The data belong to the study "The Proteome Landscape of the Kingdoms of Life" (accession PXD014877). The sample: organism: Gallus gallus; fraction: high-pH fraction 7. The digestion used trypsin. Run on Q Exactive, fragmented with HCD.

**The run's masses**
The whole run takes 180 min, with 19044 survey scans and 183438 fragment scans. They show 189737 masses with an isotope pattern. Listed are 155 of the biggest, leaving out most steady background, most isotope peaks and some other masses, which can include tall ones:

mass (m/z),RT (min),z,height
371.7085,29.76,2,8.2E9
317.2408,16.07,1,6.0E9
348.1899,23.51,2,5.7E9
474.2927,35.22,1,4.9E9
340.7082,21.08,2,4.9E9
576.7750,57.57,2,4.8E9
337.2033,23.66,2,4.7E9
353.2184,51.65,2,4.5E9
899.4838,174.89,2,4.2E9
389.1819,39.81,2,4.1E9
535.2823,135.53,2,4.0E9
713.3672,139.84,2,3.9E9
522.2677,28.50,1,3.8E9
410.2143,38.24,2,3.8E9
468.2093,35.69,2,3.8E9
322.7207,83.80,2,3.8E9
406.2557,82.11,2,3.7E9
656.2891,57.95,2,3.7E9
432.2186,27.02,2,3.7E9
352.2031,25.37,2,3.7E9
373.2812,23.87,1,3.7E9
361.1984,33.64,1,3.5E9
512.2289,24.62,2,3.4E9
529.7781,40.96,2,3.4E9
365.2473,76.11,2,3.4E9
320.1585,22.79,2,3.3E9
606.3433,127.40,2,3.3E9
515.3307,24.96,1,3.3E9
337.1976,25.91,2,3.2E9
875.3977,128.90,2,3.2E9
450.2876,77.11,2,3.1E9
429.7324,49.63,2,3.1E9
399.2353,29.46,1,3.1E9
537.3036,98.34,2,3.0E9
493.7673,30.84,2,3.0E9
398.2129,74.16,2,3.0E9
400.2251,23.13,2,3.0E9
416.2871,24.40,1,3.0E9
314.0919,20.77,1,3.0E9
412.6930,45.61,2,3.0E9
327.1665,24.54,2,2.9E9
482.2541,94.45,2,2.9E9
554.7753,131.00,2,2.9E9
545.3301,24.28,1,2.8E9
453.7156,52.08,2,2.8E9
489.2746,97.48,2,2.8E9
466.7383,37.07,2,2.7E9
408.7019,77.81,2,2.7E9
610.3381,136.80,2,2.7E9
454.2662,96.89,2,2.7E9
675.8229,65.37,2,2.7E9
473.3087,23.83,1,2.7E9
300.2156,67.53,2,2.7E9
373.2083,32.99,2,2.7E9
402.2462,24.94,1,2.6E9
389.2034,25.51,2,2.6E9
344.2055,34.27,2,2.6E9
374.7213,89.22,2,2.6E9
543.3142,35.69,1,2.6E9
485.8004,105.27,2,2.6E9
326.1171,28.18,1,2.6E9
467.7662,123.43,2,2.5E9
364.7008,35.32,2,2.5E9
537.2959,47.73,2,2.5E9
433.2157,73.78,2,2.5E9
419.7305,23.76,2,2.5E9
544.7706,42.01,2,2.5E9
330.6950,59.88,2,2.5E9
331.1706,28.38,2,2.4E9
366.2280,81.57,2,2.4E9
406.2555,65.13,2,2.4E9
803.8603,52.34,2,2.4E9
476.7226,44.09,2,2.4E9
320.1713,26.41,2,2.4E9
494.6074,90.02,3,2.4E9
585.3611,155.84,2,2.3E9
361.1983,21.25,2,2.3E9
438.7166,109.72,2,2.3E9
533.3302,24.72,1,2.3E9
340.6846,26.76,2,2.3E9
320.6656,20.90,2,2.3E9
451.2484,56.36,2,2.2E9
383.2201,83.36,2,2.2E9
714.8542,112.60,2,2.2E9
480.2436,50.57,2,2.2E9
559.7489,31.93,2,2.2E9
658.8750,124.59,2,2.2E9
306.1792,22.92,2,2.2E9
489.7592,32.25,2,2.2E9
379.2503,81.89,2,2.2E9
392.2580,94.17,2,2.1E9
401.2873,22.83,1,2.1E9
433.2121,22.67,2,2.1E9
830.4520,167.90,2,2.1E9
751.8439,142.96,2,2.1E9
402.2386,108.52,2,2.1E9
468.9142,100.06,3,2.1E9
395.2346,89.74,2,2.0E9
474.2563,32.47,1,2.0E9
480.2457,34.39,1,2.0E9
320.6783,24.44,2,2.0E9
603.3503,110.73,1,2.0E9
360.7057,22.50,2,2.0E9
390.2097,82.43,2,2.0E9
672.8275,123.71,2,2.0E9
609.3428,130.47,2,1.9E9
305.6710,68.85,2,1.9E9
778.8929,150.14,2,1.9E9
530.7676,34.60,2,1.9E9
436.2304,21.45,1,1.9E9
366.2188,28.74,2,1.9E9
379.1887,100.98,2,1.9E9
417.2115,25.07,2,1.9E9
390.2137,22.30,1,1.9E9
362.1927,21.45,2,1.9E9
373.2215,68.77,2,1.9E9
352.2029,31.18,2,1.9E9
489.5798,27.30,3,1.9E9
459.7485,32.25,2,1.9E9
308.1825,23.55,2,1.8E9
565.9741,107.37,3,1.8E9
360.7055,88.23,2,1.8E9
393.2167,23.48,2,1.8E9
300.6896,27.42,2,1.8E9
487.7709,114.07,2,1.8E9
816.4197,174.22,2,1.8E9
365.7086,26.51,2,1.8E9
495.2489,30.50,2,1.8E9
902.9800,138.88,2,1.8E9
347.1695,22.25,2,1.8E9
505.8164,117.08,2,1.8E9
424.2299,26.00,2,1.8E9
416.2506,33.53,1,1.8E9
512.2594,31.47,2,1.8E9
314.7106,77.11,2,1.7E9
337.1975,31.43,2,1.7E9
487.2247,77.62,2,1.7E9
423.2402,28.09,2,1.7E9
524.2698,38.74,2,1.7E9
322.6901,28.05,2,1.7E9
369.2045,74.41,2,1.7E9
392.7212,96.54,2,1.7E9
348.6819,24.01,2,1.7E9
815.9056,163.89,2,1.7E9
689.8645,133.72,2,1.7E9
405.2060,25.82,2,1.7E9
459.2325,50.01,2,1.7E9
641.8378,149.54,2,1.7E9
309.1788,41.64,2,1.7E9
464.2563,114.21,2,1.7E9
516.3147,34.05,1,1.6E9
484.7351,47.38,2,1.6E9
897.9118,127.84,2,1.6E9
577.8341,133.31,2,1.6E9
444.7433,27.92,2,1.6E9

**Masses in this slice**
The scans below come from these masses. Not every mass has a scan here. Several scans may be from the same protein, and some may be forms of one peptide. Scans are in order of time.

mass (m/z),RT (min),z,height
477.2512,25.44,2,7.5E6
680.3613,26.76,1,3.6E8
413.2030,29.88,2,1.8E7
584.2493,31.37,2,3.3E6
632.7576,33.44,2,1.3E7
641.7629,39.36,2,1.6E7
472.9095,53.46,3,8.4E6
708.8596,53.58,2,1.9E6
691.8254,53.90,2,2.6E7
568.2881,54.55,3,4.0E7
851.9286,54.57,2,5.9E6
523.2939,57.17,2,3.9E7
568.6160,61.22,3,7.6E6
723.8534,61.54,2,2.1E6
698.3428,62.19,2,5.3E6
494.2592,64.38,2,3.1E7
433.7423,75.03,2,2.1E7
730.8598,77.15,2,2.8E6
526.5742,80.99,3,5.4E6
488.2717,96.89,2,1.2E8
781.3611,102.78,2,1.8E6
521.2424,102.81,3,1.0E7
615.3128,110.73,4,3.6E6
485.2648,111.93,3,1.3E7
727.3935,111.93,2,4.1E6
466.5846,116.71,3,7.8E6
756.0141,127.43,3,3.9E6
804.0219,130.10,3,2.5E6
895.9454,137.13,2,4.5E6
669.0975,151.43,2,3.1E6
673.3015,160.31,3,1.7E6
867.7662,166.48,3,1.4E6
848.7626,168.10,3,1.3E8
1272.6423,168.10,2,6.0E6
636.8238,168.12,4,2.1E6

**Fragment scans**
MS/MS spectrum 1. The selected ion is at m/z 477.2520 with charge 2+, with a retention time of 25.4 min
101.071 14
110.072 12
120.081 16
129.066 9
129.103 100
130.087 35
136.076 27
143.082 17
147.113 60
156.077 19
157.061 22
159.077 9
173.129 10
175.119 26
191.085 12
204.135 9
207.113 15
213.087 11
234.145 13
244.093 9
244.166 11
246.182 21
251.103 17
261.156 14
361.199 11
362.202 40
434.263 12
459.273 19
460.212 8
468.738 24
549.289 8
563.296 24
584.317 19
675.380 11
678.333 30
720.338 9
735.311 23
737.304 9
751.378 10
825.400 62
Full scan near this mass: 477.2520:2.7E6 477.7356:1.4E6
Marked peaks:
147.113 → y1 +K
246.182 → y2 +V
434.263 → y4 +ST
549.289 → y5 +D
678.333 → y6 +E
825.400 → y7 +F
129.103 → y1-H2O
130.087 → y1-NH3
468.738 → p-NH3²⁺
120.081 → immonium F
Sequence: KFEDSTVK
Match probability: 99%

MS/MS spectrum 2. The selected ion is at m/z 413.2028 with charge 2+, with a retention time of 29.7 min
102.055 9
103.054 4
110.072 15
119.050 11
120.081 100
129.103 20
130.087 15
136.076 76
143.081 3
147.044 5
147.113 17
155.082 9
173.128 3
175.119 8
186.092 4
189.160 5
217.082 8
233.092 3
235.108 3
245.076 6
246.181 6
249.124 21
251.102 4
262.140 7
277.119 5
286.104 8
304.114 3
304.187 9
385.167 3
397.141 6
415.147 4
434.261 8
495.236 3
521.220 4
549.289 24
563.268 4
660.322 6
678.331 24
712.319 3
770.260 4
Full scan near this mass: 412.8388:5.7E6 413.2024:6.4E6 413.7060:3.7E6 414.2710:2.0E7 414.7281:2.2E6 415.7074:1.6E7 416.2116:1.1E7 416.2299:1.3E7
Compared with scan 1, the neutral mass is about 128.10 Da lighter. Shared peaks include that scan's y1, y2, y4, y5 and y6.
Marked peaks:
147.113 → y1 +K
246.181 → y2 +V
434.261 → y4 +ST
549.289 → y5 +D
678.331 → y6 +E
277.119 → b2 +FE
129.103 → y1-H2O
130.087 → y1-NH3
660.322 → y6-H2O
249.124 → a2
217.082 → internal-ED-CO
245.076 → internal-ED
286.104 → internal-DST-H2O
304.114 → internal-DST
102.055 → immonium E
120.081 → immonium F
Sequence: FEDSTVK
Match probability: 98%

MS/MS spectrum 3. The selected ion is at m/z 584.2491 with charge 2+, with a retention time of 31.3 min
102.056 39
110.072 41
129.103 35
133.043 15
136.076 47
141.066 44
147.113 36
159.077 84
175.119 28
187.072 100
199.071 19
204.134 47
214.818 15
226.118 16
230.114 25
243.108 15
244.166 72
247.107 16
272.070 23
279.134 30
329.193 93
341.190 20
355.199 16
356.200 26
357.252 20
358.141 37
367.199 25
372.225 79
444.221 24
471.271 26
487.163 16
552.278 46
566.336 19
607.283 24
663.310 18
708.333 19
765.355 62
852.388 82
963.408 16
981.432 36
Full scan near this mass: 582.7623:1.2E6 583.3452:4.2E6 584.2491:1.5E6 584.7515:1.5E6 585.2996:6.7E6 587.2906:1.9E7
Marked peaks:
175.119 → y1 +R
329.193 → y3 +GP
444.221 → y4 +D
607.283 → y5 +Y
708.333 → y6 +T
765.355 → y7 +G
852.388 → y8 +S
981.432 → y9 +E
187.072 → b2 +GE
159.077 → a2
102.056 → immonium E
136.076 → immonium Y
Sequence: GEESGTYDGPR
Match probability: 99%

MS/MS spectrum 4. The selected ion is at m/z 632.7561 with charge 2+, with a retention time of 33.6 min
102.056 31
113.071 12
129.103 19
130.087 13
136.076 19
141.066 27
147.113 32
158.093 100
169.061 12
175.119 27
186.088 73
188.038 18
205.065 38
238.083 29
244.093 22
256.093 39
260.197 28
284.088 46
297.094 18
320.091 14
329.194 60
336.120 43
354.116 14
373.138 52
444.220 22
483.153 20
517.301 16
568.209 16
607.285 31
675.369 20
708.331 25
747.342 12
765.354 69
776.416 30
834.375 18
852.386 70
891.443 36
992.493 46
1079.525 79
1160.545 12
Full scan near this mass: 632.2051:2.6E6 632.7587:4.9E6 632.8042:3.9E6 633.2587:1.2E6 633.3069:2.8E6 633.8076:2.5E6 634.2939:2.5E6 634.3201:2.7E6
Relative to scan 3, this peptide measures about 97.01 Da heavier. Shared peaks include scan 3's y1, y3, y4, y5, y6, y7 and y8. Moved by the same mass: scan 3's b2 to 284.088 (b3 here).
Marked peaks:
175.119 → y1 +R
329.194 → y3 +GP
444.220 → y4 +D
607.285 → y5 +Y
708.331 → y6 +T
765.354 → y7 +G
852.386 → y8 +S
284.088 → b3 +D[Dehydrated]GE
158.093 → y1-NH3
747.342 → y7-H2O
834.375 → y8-H2O
256.093 → a3
336.120 → internal-YDG
102.056 → immonium E
136.076 → immonium Y
Sequence: D[Dehydrated]GEESGTYDGPR
Match probability: 65%
Also possible: DGE[Dehydrated]ESGTYDGPR, probability 20%
These differ only in where the modification sits.

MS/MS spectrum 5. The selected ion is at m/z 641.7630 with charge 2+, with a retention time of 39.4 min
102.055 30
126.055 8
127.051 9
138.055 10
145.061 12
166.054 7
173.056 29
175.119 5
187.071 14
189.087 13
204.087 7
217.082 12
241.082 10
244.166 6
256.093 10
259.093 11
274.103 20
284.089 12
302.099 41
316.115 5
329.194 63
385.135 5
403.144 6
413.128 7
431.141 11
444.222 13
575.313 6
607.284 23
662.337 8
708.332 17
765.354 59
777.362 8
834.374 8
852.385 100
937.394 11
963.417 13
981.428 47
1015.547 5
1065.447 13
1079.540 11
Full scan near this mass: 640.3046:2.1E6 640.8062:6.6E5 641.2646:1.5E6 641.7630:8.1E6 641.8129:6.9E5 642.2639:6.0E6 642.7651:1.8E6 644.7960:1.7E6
Compared with scan 3, this peptide measures about 115.03 Da heavier. Shared peaks include scan 3's y1, y3, y4, y5, y6, y7, y8 and y9. Moved by the same mass: that scan's b2 to 302.099 (b3 here).
Marked peaks:
175.119 → y1 +R
329.194 → y3 +GP
444.222 → y4 +D
607.284 → y5 +Y
708.332 → y6 +T
765.354 → y7 +G
852.385 → y8 +S
981.428 → y9 +E
173.056 → b2 +DG
302.099 → b3 +E
431.141 → b4 +E
834.374 → y8-H2O
963.417 → y9-H2O
284.089 → b3-H2O
413.128 → b4-H2O
145.061 → a2
274.103 → a3
403.144 → a4
187.071 → internal-GE
189.087 → internal-ES-CO
217.082 → internal-ES
241.082 → internal-EE-H2O
259.093 → internal-EE
316.115 → internal-GEE
102.055 → immonium E
Sequence: DGEESGTYDGPR
Match probability: 99%

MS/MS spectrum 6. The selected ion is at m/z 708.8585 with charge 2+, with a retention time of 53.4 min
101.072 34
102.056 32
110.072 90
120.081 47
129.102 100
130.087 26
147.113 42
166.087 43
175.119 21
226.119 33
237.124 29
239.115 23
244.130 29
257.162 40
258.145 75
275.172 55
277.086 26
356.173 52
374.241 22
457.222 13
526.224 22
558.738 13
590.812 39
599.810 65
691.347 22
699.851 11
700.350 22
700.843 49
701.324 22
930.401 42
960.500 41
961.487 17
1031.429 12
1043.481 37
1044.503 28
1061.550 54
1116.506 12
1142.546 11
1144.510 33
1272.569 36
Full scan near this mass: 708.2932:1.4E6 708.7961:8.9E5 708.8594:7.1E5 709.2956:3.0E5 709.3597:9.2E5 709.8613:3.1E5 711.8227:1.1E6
Marked peaks:
147.113 → y1 +K
275.172 → y2 +Q
374.241 → y3 +V
960.500 → y8
1061.550 → y9 +T
599.810 → y10²⁺ +H
356.173 → b3 +FAH
457.222 → b4 +T
930.401 → b8
1043.481 → b9 +L
1142.546 → b10 +V
129.102 → y1-H2O
130.087 → y1-NH3
257.162 → y2-H2O
258.145 → y2-NH3
699.851 → p-H2O²⁺
700.350 → p-NH3²⁺
239.115 → internal-HT
101.072 → immonium Q
102.056 → immonium E
110.072 → immonium H
120.081 → immonium F
Sequence: FAHTSEEQLVQK
Match probability: 99%

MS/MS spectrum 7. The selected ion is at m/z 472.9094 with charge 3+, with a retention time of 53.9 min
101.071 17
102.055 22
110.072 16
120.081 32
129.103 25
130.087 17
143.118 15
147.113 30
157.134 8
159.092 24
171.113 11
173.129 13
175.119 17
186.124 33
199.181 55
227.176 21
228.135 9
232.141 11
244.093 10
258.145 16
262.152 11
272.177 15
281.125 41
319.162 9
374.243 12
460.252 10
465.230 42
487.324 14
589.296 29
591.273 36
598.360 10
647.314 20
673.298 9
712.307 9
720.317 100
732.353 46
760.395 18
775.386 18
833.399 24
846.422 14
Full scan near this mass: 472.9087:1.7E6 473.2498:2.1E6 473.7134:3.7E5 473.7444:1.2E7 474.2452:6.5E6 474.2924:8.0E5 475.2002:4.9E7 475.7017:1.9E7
Marked peaks:
147.113 → y1 +K
374.243 → y3 +VQ
487.324 → y4 +L
673.298 → b6
129.103 → y1-H2O
130.087 → y1-NH3
258.145 → y2-NH3
598.360 → y5-NH3
101.071 → immonium Q
102.055 → immonium E
110.072 → immonium H
120.081 → immonium F
Sequence: FAHTSEEQLVQK
Match probability: 90%

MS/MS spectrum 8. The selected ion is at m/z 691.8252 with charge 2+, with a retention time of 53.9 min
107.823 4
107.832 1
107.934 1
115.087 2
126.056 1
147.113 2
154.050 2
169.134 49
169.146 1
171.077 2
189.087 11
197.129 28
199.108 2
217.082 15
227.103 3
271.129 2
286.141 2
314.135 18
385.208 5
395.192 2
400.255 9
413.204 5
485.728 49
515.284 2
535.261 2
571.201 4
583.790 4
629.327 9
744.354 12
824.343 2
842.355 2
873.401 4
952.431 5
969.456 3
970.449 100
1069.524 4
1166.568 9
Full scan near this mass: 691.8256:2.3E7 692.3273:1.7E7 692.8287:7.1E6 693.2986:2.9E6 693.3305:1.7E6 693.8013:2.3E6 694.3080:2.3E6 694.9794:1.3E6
Marked peaks:
147.113 → y1 +K
400.255 → y4 +GPV
515.284 → y5 +D
629.327 → y6 +N
744.354 → y7 +N[Deamidated]
873.401 → y8 +E
970.449 → y9 +P
485.728 → y9²⁺
1069.524 → y10 +V
535.261 → y10²⁺
1166.568 → y11 +P
583.790 → y11²⁺
217.082 → b2 +SE
314.135 → b3 +P
413.204 → b4 +V
952.431 → y9-H2O
395.192 → b4-H2O
189.087 → a2
286.141 → a3
385.208 → a4
169.134 → internal-PV-CO
197.129 → internal-PV
199.108 → internal-EP-CO
227.103 → internal-EP
571.201 → internal-PEN[Deamidated]ND
Sequence: SEPVPEN[Deamidated]NDGPVK
Match probability: 95%

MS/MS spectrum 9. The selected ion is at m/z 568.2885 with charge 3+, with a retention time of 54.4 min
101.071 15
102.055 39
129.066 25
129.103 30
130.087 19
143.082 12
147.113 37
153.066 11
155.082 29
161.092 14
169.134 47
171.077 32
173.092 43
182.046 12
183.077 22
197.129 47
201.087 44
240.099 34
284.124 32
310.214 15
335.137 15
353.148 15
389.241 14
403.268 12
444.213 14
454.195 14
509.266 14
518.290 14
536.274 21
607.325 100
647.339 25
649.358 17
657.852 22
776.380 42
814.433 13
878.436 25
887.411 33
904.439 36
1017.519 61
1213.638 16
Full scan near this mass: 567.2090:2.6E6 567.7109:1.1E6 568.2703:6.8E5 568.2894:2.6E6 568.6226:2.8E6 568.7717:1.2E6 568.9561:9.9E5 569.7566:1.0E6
Marked peaks:
147.113 → y1 +K
403.268 → y3 +K[Carbamidomethyl]A
518.290 → y4 +D
647.339 → y5 +E
776.380 → y6 +E
904.439 → y7 +Q
1017.519 → y8 +L
509.266 → y8²⁺
1213.638 → y10 +PV
607.325 → y10²⁺
657.852 → y11²⁺ +T
201.087 → b2 +EA
129.103 → y1-H2O
130.087 → y1-NH3
887.411 → y7-NH3
444.213 → y7-NH3²⁺
183.077 → b2-H2O
284.124 → b3-H2O
102.055 → a1
173.092 → a2
169.134 → internal-PV-CO
197.129 → internal-PV
310.214 → internal-PVL
101.071 → immonium Q
Sequence: EATSTPVLQEEDK[Carbamidomethyl]AK
Match probability: 75%

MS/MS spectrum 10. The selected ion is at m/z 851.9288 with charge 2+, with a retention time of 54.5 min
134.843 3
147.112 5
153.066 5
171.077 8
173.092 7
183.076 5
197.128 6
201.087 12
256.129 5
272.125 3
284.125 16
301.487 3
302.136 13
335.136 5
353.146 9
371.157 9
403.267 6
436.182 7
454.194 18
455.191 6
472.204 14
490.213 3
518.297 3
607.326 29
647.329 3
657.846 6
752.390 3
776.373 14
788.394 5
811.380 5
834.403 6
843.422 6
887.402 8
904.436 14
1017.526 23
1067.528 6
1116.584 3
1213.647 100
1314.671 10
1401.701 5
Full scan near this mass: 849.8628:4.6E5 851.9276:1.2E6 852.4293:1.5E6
Marked peaks:
147.112 → y1 +K
403.267 → y3 +K[Carbamidomethyl]A
518.297 → y4 +D
647.329 → y5 +E
776.373 → y6 +E
904.436 → y7 +Q
1017.526 → y8 +L
1116.584 → y9 +V
1213.647 → y10 +P
607.326 → y10²⁺
1314.671 → y11 +T
657.846 → y11²⁺
1401.701 → y12 +S
201.087 → b2 +EA
302.136 → b3 +T
490.213 → b5 +ST
887.402 → y7-NH3
183.076 → b2-H2O
284.125 → b3-H2O
371.157 → b4-H2O
472.204 → b5-H2O
173.092 → a2
843.422 → p-NH3²⁺
197.128 → internal-PV
Sequence: EATSTPVLQEEDK[Carbamidomethyl]AK
Match probability: 75%

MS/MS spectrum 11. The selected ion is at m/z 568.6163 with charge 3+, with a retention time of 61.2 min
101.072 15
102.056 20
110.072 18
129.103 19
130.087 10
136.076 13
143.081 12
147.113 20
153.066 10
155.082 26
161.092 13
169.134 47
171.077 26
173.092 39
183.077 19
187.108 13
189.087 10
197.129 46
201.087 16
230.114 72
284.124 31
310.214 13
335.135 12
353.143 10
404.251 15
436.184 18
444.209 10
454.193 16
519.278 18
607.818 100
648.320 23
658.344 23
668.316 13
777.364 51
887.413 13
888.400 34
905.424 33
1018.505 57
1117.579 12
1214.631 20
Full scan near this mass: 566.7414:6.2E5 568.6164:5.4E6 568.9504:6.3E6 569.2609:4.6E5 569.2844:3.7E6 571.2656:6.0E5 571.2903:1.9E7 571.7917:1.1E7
Marked peaks:
147.113 → y1 +K
404.251 → y3 +K[Carboxymethyl]A
519.278 → y4 +D
648.320 → y5 +E
777.364 → y6 +E
905.424 → y7 +Q
1018.505 → y8 +L
1117.579 → y9 +V
1214.631 → y10 +P
607.818 → y10²⁺
658.344 → y11²⁺ +T
201.087 → b2 +EA
129.103 → y1-H2O
130.087 → y1-NH3
887.413 → y7-H2O
888.400 → y7-NH3
444.209 → y7-H2O²⁺
183.077 → b2-H2O
284.124 → b3-H2O
102.056 → a1
173.092 → a2
161.092 → internal-TS-CO
169.134 → internal-PV-CO
171.077 → internal-TS-H2O
189.087 → internal-TS
197.129 → internal-PV
310.214 → internal-PVL
101.072 → immonium Q
Sequence: EATSTPVLQEEDK[Carboxymethyl]AK
Match probability: 75%

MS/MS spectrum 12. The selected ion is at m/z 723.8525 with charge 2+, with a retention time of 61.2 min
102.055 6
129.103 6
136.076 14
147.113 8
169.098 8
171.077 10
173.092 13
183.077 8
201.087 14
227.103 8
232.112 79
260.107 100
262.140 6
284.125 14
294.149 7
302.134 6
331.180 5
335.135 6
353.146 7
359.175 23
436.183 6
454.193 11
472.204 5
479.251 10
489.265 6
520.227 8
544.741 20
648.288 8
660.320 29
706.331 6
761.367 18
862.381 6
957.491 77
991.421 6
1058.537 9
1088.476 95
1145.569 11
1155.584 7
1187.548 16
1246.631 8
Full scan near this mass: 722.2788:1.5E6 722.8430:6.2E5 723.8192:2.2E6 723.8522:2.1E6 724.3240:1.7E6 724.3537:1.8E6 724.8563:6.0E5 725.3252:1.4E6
Marked peaks:
147.113 → y1 +K
262.140 → y2 +D
520.227 → y4 +EE
648.288 → y5 +Q
761.367 → y6 +L
957.491 → y8 +PV
479.251 → y8²⁺
1058.537 → y9 +T
1145.569 → y10 +S
1246.631 → y11 +T
201.087 → b2 +EA
302.134 → b3 +T
129.103 → y1-H2O
183.077 → b2-H2O
284.125 → b3-H2O
472.204 → b5-H2O
102.055 → a1
173.092 → a2
Sequence: EATSTPVLQEEDK
Match probability: 99%

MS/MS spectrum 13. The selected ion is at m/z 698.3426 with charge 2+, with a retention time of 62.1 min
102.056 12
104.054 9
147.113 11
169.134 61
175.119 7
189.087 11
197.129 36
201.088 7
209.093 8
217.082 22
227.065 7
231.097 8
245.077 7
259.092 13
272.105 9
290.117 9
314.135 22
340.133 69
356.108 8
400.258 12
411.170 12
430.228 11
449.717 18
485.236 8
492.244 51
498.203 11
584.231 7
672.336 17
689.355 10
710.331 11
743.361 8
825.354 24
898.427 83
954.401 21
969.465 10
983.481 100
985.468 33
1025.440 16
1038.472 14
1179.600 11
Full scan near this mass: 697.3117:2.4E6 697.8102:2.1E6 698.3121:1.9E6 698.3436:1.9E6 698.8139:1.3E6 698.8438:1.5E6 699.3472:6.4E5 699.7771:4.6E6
Against scan 8, the neutral mass is about 13.03 Da heavier. Shared peaks include that scan's b2, b3, y1 and y4. Shifted by that mass, divided by the ion's charge: that scan's y9 to 983.481, y9²⁺ to 492.244, y11 to 1179.600.
Marked peaks:
147.113 → y1 +K
400.258 → y4 +GPV
983.481 → y9
492.244 → y9²⁺
1179.600 → y11 +PV
217.082 → b2 +SE
314.135 → b3 +P
189.087 → a2
584.231 → internal-PE[Methyl]NND
102.056 → immonium E
Sequence: SEPVPE[Methyl]NNDGPVK
Match probability: 80%
Also possible: SEPVPENND[Methyl]GPVK, probability 10%
These differ only in where the modification sits.

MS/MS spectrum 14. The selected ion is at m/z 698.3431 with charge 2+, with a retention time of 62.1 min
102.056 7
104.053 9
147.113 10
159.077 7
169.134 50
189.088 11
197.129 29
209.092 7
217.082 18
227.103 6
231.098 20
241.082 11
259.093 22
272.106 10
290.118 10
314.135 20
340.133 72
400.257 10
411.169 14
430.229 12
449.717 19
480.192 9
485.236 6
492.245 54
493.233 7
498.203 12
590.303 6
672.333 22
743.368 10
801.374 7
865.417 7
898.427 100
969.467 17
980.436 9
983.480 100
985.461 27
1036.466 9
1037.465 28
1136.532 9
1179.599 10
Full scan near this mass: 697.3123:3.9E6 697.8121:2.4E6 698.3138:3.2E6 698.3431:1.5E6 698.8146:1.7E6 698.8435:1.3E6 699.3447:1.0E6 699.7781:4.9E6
Compared with scan 8, the neutral mass is about 13.04 Da heavier. The peaks in common include that scan's b2, b3, y1 and y4. Moved by the same mass, divided by the ion's charge: that scan's y9 to 983.480, y9²⁺ to 492.245, y11 to 1179.599, y11²⁺ to 590.303.
Marked peaks:
147.113 → y1 +K
400.257 → y4 +GPV
743.368 → y7 +NND
983.480 → y9 +PE[Methyl]
492.245 → y9²⁺
1179.599 → y11 +PV
590.303 → y11²⁺
217.082 → b2 +SE
314.135 → b3 +P
189.088 → a2
102.056 → immonium E
Sequence: SEPVPE[Methyl]NNDGPVK
Match probability: 85%

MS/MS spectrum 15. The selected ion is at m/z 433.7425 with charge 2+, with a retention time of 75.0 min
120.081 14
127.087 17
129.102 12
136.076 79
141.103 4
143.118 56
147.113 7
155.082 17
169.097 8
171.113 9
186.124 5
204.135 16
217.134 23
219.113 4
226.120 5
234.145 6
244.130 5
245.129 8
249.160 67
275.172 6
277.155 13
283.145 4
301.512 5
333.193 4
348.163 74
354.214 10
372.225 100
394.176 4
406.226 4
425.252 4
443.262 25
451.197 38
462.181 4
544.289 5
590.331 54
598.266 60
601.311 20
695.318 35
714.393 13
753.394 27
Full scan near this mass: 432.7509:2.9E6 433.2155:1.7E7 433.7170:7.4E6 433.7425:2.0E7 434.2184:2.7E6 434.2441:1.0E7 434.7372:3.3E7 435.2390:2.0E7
Marked peaks:
147.113 → y1 +K
204.135 → y2 +G
275.172 → y3 +A
372.225 → y4 +P
443.262 → y5 +A
590.331 → y6 +F
753.394 → y7 +Y
277.155 → b2 +IY
129.102 → y1-H2O
186.124 → y2-H2O
354.214 → y4-H2O
249.160 → a2
141.103 → internal-AP-CO
169.097 → internal-AP
219.113 → internal-FA
226.120 → internal-PAG
120.081 → immonium F
136.076 → immonium Y
Sequence: IYFAPAGK
Match probability: 99%

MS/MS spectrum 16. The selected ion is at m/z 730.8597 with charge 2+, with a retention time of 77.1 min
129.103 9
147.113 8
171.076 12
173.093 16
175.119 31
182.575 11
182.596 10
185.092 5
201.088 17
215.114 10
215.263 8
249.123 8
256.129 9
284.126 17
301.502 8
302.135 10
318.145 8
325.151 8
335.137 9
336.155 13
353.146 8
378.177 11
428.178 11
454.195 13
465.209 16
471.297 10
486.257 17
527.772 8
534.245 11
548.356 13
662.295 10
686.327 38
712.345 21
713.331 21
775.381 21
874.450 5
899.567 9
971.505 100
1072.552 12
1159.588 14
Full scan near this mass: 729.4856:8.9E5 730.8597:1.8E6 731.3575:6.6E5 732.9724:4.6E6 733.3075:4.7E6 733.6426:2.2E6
Marked peaks:
147.113 → y1 +K
534.245 → y4 +E[Methyl]ED
662.295 → y5 +Q
775.381 → y6 +L
874.450 → y7 +V
971.505 → y8 +P
486.257 → y8²⁺
1072.552 → y9 +T
1159.588 → y10 +S
201.088 → b2 +EA
302.135 → b3 +T
686.327 → b7
129.103 → y1-H2O
527.772 → y9-H2O²⁺
284.126 → b3-H2O
173.093 → a2
Sequence: EATSTPVLQE[Methyl]EDK
Match probability: 30%
Also possible: EATSTPVLQEE[Methyl]DK, probability 30%; EATSTPVLQEED[Methyl]K, probability 25%
These differ only in where the modification sits.

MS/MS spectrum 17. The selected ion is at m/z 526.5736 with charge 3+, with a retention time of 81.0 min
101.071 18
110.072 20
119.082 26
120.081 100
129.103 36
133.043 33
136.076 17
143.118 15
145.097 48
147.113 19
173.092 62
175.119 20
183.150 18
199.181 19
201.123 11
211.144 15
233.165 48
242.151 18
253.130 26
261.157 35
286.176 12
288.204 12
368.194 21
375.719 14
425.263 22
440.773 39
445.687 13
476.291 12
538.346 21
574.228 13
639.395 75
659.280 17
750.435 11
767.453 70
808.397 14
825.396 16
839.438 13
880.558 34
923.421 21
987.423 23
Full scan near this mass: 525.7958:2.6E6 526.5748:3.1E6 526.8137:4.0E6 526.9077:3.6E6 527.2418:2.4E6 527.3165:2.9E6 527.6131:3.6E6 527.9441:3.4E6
Marked peaks:
147.113 → y1 +K
445.687 → y7²⁺
987.423 → y8 +P
574.228 → y9²⁺ +C[Carbamidomethyl]
261.157 → b2 +IF
825.396 → b7
659.280 → b11²⁺
129.103 → y1-H2O
923.421 → y8-CH4SO
233.165 → a2
110.072 → immonium H
120.081 → immonium F
133.043 → immonium C(cam)
Sequence: IFGIC[Carbamidomethyl]PHM[Oxidation]TEDNK
Match probability: 85%
Also possible: IFGLC[Carbamidomethyl]PHM[Oxidation]TEDNK, probability 10%
Leucine and isoleucine cannot be told apart here.

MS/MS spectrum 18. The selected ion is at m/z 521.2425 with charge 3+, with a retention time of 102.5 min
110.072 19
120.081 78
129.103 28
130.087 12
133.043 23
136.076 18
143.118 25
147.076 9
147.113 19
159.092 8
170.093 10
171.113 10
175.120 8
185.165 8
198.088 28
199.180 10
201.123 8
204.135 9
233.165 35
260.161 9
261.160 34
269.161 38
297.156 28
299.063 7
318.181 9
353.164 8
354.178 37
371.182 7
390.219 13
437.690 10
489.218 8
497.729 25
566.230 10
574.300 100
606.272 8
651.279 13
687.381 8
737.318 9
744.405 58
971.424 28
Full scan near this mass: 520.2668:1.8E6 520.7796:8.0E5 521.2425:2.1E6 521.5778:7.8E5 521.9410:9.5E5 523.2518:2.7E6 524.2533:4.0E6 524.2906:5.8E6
Relative to scan 17, the neutral mass is about 15.99 Da lighter. Recurring here: scan 17's b2 and y1. Shifted by that mass, divided by the ion's charge: that scan's b11²⁺ to 651.279, y7²⁺ to 437.690, y8 to 971.424, y9²⁺ to 566.230.
Marked peaks:
147.113 → y1 +K
606.272 → y5
737.318 → y6 +M
437.690 → y7²⁺ +H
971.424 → y8 +P
566.230 → y9²⁺ +C[Carbamidomethyl]
261.160 → b2 +IF
318.181 → b3 +G
651.279 → b11²⁺
129.103 → y1-H2O
130.087 → y1-NH3
233.165 → a2
110.072 → immonium H
120.081 → immonium F
133.043 → immonium C(cam)
Sequence: IFGIC[Carbamidomethyl]PHMTEDNK
Match probability: 85%
Also possible: IFGLC[Carbamidomethyl]PHMTEDNK, probability 10%
Leucine and isoleucine cannot be told apart here.

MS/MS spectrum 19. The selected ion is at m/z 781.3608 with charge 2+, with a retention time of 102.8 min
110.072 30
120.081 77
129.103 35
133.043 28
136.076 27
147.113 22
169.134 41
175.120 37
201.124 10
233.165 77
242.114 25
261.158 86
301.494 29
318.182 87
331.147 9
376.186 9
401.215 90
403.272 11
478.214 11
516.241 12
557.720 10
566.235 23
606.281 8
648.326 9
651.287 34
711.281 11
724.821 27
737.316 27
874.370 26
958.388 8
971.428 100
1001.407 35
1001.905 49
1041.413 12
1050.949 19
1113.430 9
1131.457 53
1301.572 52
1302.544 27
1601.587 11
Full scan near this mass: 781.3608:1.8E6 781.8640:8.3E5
The same neutral mass as scan 18, in a different charge state and at about the same time. Shared peaks include scan 18's b2, b3, b11²⁺, y1, y5, y6, y8 and y9²⁺.
Marked peaks:
147.113 → y1 +K
376.186 → y3 +DN
606.281 → y5 +TE
737.316 → y6 +M
874.370 → y7 +H
971.428 → y8 +P
1131.457 → y9 +C[Carbamidomethyl]
566.235 → y9²⁺
724.821 → y12²⁺ +FGI
261.158 → b2 +IF
318.182 → b3 +G
1301.572 → b11
651.287 → b11²⁺
129.103 → y1-H2O
557.720 → y9-NH3²⁺
233.165 → a2
331.147 → internal-GIC[Carbamidomethyl]
478.214 → internal-FGIC[Carbamidomethyl]
711.281 → internal-PHMTED
110.072 → immonium H
120.081 → immonium F
133.043 → immonium C(cam)
Sequence: IFGIC[Carbamidomethyl]PHMTEDNK
Match probability: 85%
Also possible: IFGLC[Carbamidomethyl]PHMTEDNK, probability 10%
Leucine and isoleucine cannot be told apart here.

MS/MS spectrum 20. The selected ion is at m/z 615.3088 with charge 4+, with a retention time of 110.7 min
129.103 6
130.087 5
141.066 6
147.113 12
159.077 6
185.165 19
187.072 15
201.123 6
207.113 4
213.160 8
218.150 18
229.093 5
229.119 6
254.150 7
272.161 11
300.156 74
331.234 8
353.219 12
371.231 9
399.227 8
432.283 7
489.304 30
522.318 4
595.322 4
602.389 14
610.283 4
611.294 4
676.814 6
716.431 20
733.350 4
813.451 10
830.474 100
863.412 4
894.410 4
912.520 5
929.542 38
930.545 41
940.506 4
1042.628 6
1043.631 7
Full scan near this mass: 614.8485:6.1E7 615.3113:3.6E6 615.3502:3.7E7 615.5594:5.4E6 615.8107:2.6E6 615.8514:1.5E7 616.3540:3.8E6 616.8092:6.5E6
Marked peaks:
894.410 → y8
676.814 → y12²⁺
733.350 → y13²⁺ +I
863.412 → b7-NH3
Sequence: QLFHPEQLISGK[Carbamidomethyl]EDAANNYAR
Match probability: 35%

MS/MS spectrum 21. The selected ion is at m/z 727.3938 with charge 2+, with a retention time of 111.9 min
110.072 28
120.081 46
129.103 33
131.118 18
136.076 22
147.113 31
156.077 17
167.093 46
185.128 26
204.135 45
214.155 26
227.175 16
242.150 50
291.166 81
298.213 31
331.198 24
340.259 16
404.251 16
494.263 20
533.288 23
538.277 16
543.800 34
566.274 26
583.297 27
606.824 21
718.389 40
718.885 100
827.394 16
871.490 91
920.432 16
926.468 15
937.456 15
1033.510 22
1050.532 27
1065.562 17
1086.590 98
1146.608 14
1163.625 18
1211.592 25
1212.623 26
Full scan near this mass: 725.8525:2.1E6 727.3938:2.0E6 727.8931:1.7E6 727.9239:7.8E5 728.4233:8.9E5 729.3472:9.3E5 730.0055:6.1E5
Marked peaks:
147.113 → y1 +K
204.135 → y2 +G
291.166 → y3 +S
404.251 → y4 +I
871.490 → y8
1065.562 → y9 +H[Carbamidomethyl]
533.288 → y9²⁺
606.824 → y10²⁺ +F
242.150 → b2 +QL
583.297 → b4 +FH[Carbamidomethyl]
937.456 → b7 +PEQ
1050.532 → b8 +L
1163.625 → b9 +I
129.103 → y1-H2O
566.274 → b4-NH3
920.432 → b7-NH3
1033.510 → b8-NH3
214.155 → a2
718.389 → p-H2O²⁺
718.885 → p-NH3²⁺
227.175 → internal-LI
110.072 → immonium H
120.081 → immonium F
Sequence: QLFH[Carbamidomethyl]PEQLISGK
Match probability: 90%

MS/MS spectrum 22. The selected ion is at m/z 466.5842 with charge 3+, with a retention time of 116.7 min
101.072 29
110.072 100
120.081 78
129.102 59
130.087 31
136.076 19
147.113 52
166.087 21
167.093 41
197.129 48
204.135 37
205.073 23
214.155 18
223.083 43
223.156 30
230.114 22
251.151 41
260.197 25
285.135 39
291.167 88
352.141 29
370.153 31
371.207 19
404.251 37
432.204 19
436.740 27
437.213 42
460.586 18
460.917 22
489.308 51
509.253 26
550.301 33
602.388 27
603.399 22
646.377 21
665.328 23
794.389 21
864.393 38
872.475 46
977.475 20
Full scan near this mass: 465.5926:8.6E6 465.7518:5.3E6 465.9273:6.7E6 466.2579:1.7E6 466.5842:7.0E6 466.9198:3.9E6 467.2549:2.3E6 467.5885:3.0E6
Against scan 21, this peptide measures about 56.04 Da lighter. The peaks in common include scan 21's y1, y2, y3 and y4.
Marked peaks:
147.113 → y1 +K
204.135 → y2 +G
291.167 → y3 +S
404.251 → y4 +I
646.377 → y6 +Q[Deamidated]L
872.475 → y8 +PE
436.740 → y8²⁺
129.102 → y1-H2O
130.087 → y1-NH3
371.207 → b3-H2O
509.253 → b4-NH3
864.393 → b7-NH3
432.204 → b7-H2O²⁺
977.475 → b8-NH3
101.072 → a1
214.155 → a2
460.586 → p-H2O³⁺
285.135 → internal-FH
110.072 → immonium H
120.081 → immonium F
460.917 → p-H2O³⁺ M+1
Sequence: QLFHPEQ[Deamidated]LISGK
Match probability: 98%

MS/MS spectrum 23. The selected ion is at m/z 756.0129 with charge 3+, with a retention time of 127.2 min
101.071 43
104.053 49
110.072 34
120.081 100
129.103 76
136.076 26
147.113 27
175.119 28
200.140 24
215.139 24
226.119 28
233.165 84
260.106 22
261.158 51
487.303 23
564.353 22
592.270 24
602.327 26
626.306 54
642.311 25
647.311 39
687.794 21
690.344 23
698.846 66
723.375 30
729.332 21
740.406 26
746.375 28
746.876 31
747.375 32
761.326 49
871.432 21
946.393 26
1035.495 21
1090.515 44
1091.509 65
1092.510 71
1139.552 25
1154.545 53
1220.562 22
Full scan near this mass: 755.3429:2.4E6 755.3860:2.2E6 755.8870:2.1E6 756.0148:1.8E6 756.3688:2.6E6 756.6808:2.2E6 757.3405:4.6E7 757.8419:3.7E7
Marked peaks:
147.113 → y1 +K
687.794 → y11²⁺
761.326 → y12²⁺ +F
261.158 → b2 +FI
129.103 → y1-H2O
729.332 → y12-CH4SO²⁺
233.165 → a2
101.071 → immonium Q
104.053 → immonium M
110.072 → immonium H
120.081 → immonium F
Sequence: FIQENIFGIC[Carbamidomethyl]PH[Carbamidomethyl]M[Oxidation]TEDNK
Match probability: 30%
Also possible: FIQENIFGIC[Carbamidomethyl]PHM[Oxidation]TE[Carbamidomethyl]DNK, probability 5%
These differ only in where the modification sits.

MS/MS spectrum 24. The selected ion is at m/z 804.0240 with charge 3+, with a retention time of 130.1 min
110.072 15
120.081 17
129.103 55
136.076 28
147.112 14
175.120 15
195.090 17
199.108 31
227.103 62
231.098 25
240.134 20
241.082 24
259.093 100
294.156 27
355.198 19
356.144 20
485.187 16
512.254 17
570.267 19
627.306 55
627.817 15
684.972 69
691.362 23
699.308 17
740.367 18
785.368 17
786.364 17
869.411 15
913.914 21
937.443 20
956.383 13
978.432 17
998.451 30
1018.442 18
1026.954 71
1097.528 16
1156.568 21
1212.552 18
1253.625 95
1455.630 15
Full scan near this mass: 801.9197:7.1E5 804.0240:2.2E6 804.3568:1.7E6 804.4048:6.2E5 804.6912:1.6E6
Marked peaks:
175.120 → y1 +R
512.254 → y4 +HAE
740.367 → y6 +ID
869.411 → y7 +E
998.451 → y8 +E
1097.528 → y9 +V
1212.552 → y10 +D
1455.630 → y12 +NE
913.914 → y15²⁺ +EEL
978.432 → y16²⁺ +E
1026.954 → y17²⁺ +P
684.972 → y17³⁺
259.093 → b2 +EE
1018.442 → b17²⁺
241.082 → b2-H2O
231.098 → a2
356.144 → internal-PEE
485.187 → internal-PEEE
110.072 → immonium H
Sequence: EEVPEEELNEDVEEIDHAER
Match probability: 99%

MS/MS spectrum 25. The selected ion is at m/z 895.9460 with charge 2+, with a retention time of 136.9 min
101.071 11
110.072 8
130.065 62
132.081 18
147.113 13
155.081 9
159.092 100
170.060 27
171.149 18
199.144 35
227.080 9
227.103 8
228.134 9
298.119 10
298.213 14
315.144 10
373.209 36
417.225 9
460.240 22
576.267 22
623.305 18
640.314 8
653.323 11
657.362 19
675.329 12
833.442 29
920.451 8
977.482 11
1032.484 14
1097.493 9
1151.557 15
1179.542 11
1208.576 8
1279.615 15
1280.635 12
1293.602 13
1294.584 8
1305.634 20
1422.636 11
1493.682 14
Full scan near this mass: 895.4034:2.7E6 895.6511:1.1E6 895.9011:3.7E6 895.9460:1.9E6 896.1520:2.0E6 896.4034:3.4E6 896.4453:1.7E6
Marked peaks:
147.113 → y1 +K
576.267 → y5
675.329 → y6 +V
1032.484 → y9 +DEI
1179.542 → y10 +F
1293.602 → y11 +N
1422.636 → y12 +E
1493.682 → y13 +A
199.144 → b2 +VV
298.213 → b3 +V
171.149 → a2
Sequence: VVVAENFDEIVNAEDK
Match probability: 99%

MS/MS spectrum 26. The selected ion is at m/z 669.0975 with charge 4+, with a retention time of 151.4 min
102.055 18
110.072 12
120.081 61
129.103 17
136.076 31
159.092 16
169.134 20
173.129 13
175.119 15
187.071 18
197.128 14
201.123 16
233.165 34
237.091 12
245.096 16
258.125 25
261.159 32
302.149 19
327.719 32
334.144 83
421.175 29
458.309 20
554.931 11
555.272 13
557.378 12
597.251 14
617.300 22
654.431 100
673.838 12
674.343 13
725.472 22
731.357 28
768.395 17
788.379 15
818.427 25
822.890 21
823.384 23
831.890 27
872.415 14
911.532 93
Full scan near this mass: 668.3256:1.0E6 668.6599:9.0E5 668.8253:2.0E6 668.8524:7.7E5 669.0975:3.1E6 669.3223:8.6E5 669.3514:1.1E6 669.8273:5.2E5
Marked peaks:
175.119 → y1 +R
458.309 → y4 +VAI
557.378 → y5 +V
654.431 → y6 +P
327.719 → y6²⁺
725.472 → y7 +A
911.532 → y9 +GE
617.300 → b11²⁺
673.838 → b12²⁺ +L
731.357 → b13²⁺ +D
788.379 → b14²⁺ +N
831.890 → b15²⁺ +S
554.931 → b15³⁺
822.890 → b15-H2O²⁺
823.384 → b15-NH3²⁺
872.415 → b16-H2O²⁺
169.134 → internal-PV-CO
173.129 → internal-LS-CO
187.071 → internal-GE
197.128 → internal-PV
201.123 → internal-LS
421.175 → internal-SEFG
102.055 → immonium E
110.072 → immonium H
120.081 → immonium F
674.343 → b12²⁺ M+1
Sequence: KTFGHELSEFGLDNSVGEAPVVAIR at M+1
Match probability: 90%

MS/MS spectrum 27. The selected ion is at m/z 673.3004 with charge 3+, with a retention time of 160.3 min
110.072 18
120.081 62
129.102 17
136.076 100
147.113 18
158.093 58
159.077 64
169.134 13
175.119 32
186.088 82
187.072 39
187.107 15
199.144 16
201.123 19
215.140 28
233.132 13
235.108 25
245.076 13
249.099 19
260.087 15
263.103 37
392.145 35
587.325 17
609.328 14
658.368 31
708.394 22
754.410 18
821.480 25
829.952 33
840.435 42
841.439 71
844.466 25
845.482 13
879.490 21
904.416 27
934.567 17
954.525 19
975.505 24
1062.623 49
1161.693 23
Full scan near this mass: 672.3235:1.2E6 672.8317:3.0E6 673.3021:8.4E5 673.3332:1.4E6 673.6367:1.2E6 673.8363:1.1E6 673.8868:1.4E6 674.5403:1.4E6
Marked peaks:
175.119 → y1 +R
587.325 → y5
658.368 → y6 +A
844.466 → y7 +K[Carboxymethyl]
975.505 → y8 +M
187.072 → b2 +DA
158.093 → y1-NH3
159.077 → a2
260.087 → internal-SGD
120.081 → immonium F
136.076 → immonium Y
Sequence: DASGDAYSEFMK[Carboxymethyl]AANNLR
Match probability: 40%

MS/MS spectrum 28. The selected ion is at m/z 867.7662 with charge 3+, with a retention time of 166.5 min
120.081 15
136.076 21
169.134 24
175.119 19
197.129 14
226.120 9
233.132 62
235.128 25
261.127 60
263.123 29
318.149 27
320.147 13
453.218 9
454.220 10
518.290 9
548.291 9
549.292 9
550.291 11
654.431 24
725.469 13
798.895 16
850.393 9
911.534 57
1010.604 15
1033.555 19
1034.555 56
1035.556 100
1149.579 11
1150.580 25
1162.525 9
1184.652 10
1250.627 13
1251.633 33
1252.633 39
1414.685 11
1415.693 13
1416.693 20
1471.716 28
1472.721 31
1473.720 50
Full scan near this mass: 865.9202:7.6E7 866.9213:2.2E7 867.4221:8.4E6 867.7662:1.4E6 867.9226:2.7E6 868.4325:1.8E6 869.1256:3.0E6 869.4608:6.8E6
Marked peaks:
175.119 → y1 +R
654.431 → y6
725.469 → y7 +A
911.534 → y9 +GE
1010.604 → y10 +V
1250.627 → y23²⁺
1162.525 → b10
120.081 → immonium F
Sequence: TFGH[Carbamidomethyl]ELSEFGLDNSVGEAPVVAIR
Match probability: 25%
Also possible: TFGHE[Carbamidomethyl]LSEFGLDNSVGEAPVVAIR, probability 5%; TFGHELSE[Carbamidomethyl]FGLDNSVGEAPVVAIR, probability 5%
These differ only in where the modification sits.

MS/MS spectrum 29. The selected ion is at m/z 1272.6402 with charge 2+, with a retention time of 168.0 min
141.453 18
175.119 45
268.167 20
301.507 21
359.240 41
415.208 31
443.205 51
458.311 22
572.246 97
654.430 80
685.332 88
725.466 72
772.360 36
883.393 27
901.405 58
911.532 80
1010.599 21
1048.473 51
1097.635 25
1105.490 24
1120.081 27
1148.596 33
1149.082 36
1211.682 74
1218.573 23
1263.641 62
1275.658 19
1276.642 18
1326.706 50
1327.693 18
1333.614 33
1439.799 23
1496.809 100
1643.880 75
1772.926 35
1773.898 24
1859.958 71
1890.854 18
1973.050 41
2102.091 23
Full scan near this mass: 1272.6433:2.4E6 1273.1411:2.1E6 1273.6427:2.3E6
Marked peaks:
175.119 → y1 +R
359.240 → y3 +AI
458.311 → y4 +V
654.430 → y6 +PV
725.466 → y7 +A
911.532 → y9 +GE
1010.599 → y10 +V
1097.635 → y11 +S
1211.682 → y12 +N
1326.706 → y13 +D
1439.799 → y14 +L
1496.809 → y15 +G
1643.880 → y16 +F
1772.926 → y17 +E
1859.958 → y18 +S
1973.050 → y19 +L
2102.091 → y20 +E
1120.081 → y21²⁺ +H
1148.596 → y22²⁺ +G
443.205 → b4
572.246 → b5 +E
685.332 → b6 +L
772.360 → b7 +S
901.405 → b8 +E
1048.473 → b9 +F
1105.490 → b10 +G
1218.573 → b11 +L
1333.614 → b12 +D
1890.854 → b18
883.393 → b8-H2O
415.208 → a4
1263.641 → p-H2O²⁺
268.167 → internal-APV
Sequence: TFGHELSEFGLDNSVGEAPVVAIR
Match probability: 99%

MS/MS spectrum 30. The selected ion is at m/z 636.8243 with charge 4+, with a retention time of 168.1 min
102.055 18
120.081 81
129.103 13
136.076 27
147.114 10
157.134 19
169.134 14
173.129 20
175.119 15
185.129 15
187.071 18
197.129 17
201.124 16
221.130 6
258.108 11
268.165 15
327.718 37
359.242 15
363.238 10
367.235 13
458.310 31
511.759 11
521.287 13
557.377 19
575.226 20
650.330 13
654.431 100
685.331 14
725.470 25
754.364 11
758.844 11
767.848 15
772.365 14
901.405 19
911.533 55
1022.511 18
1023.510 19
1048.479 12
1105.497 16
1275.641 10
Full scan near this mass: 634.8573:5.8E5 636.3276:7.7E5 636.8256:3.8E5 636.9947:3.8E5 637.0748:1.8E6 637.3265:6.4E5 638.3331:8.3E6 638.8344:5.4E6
Same neutral mass as scan 29, in a different charge state and at about the same time. Recurring here: that scan's b9, b10, y1, y3, y4, y6, y7 and y9.
Marked peaks:
175.119 → y1 +R
359.242 → y3 +AI
458.310 → y4 +V
557.377 → y5 +V
654.431 → y6 +P
327.718 → y6²⁺
725.470 → y7 +A
363.238 → y7²⁺
911.533 → y9 +GE
685.331 → b6
772.365 → b7 +S
901.405 → b8 +E
1048.479 → b9 +F
1105.497 → b10 +G
767.848 → b14²⁺
758.844 → b14-H2O²⁺
221.130 → a2
157.134 → internal-AI-CO
169.134 → internal-PV-CO
173.129 → internal-LS-CO
185.129 → internal-AI
187.071 → internal-GE
197.129 → internal-PV
201.124 → internal-LS
258.108 → internal-GEA
268.165 → internal-APV
367.235 → internal-APVV
102.055 → immonium E
120.081 → immonium F
Sequence: TFGHELSEFGLDNSVGEAPVVAIR
Match probability: 99%

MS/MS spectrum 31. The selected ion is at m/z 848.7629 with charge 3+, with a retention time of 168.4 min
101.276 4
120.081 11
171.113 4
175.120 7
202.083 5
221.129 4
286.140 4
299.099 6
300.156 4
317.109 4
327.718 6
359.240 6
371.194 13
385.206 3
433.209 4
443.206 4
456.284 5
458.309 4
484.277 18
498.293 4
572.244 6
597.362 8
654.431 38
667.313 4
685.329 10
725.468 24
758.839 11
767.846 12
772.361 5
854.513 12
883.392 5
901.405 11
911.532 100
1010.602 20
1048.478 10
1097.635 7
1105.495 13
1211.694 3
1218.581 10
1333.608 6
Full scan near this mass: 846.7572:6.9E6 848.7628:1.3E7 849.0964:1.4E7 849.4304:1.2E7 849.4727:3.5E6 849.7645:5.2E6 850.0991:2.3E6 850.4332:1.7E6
The same neutral mass as scan 29, at another charge and at about the same time. Shared peaks include scan 29's y1, y3, y4, y6, y7, y9, y10 and y11.
Marked peaks:
175.120 → y1 +R
359.240 → y3 +AI
458.309 → y4 +V
654.431 → y6 +PV
327.718 → y6²⁺
725.468 → y7 +A
854.513 → y8 +E
911.532 → y9 +G
1010.602 → y10 +V
1097.635 → y11 +S
443.206 → b4
572.244 → b5 +E
685.329 → b6 +L
772.361 → b7 +S
901.405 → b8 +E
1048.478 → b9 +F
1105.495 → b10 +G
1218.581 → b11 +L
1333.608 → b12 +D
667.313 → b12²⁺
767.846 → b14²⁺ +NS
883.392 → b8-H2O
758.839 → b14-H2O²⁺
221.129 → a2
171.113 → internal-GL
202.083 → internal-NS
286.140 → internal-GLD
299.099 → internal-DNS-H2O
317.109 → internal-DNS
433.209 → internal-FGLD
120.081 → immonium F
Sequence: TFGHELSEFGLDNSVGEAPVVAIR
Match probability: 99%

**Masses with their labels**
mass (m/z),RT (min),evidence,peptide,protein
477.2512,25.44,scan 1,KFEDSTVK,PDIA3
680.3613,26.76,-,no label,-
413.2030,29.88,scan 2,FEDSTVK,PDIA3
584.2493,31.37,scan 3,GEESGTYDGPR,PDIA3
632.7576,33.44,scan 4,D[Dehydrated]GEESGTYDGPR (site uncertain),PDIA3
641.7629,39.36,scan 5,DGEESGTYDGPR,PDIA3
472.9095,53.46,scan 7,FAHTSEEQLVQK,PDIA3
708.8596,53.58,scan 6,FAHTSEEQLVQK,PDIA3
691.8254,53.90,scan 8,SEPVPEN[Deamidated]NDGPVK,PDIA3
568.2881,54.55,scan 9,EATSTPVLQEEDK[Carbamidomethyl]AK (uncertain),"PDIA3, if the peptide is right"
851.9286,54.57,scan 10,EATSTPVLQEEDK[Carbamidomethyl]AK (uncertain),"PDIA3, if the peptide is right"
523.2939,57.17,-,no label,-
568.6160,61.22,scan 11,EATSTPVLQEEDK[Carboxymethyl]AK (uncertain),"PDIA3, if the peptide is right"
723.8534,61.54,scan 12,EATSTPVLQEEDK,PDIA3
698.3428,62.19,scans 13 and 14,SEPVPE[Methyl]NNDGPVK,PDIA3
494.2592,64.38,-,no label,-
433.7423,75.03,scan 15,IYFAPAGK,PDIA3 (or a close relative)
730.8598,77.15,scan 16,EATSTPVLQE[Methyl]EDK (site uncertain),PDIA3
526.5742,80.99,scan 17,IFGIC[Carbamidomethyl]PHM[Oxidation]TEDNK,PDIA3
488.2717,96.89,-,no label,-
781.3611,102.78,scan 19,IFGIC[Carbamidomethyl]PHMTEDNK,PDIA3
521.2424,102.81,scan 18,IFGIC[Carbamidomethyl]PHMTEDNK,PDIA3
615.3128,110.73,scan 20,QLFHPEQLISGK[Carbamidomethyl]EDAANNYAR (only a guess),"TUBA1C, if the peptide is right"
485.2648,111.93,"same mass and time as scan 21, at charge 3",QLFH[Carbamidomethyl]PEQLISGK,TUBA1C (or a close relative)
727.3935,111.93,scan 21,QLFH[Carbamidomethyl]PEQLISGK,TUBA1C (or a close relative)
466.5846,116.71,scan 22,QLFHPEQ[Deamidated]LISGK,TUBA1C (or a close relative)
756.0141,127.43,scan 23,FIQENIFGIC[Carbamidomethyl]PH[Carbamidomethyl]M[Oxidation]TEDNK (only a guess),"PDIA3, if the peptide is right"
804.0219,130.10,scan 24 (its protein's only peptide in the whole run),EEVPEEELNEDVEEIDHAER,ATP2B2 (rests on one peptide)
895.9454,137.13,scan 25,VVVAENFDEIVNAEDK,PDIA3
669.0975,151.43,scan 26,KTFGHELSEFGLDNSVGEAPVVAIR at M+1,PDIA3
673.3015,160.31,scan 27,DASGDAYSEFMK[Carboxymethyl]AANNLR (only a guess),"PDIA3, if the peptide is right"
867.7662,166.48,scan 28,TFGH[Carbamidomethyl]ELSEFGLDNSVGEAPVVAIR (only a guess),"PDIA3, if the peptide is right"
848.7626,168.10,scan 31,TFGHELSEFGLDNSVGEAPVVAIR,PDIA3
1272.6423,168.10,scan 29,TFGHELSEFGLDNSVGEAPVVAIR,PDIA3
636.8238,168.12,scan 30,TFGHELSEFGLDNSVGEAPVVAIR,PDIA3

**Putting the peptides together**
- Scans 1, 2, 3, 4, 5, 6, 7, 8, 12, 13, 14, 15, 16, 17, 18, 19, 25, 26, 29, 30 and 31: 12 peptides of Protein disulfide-isomerase A3 (PDIA3, Q8JG64). These scans cover residues 106-117, 182-193, 212-219, 238-250, 303-327, 365-393, 451-458 and 481-493 of its 505 residues. 1 of the peptides could also come from a close relative. Scans 9, 10, 11, 23, 27 and 28 may belong here too.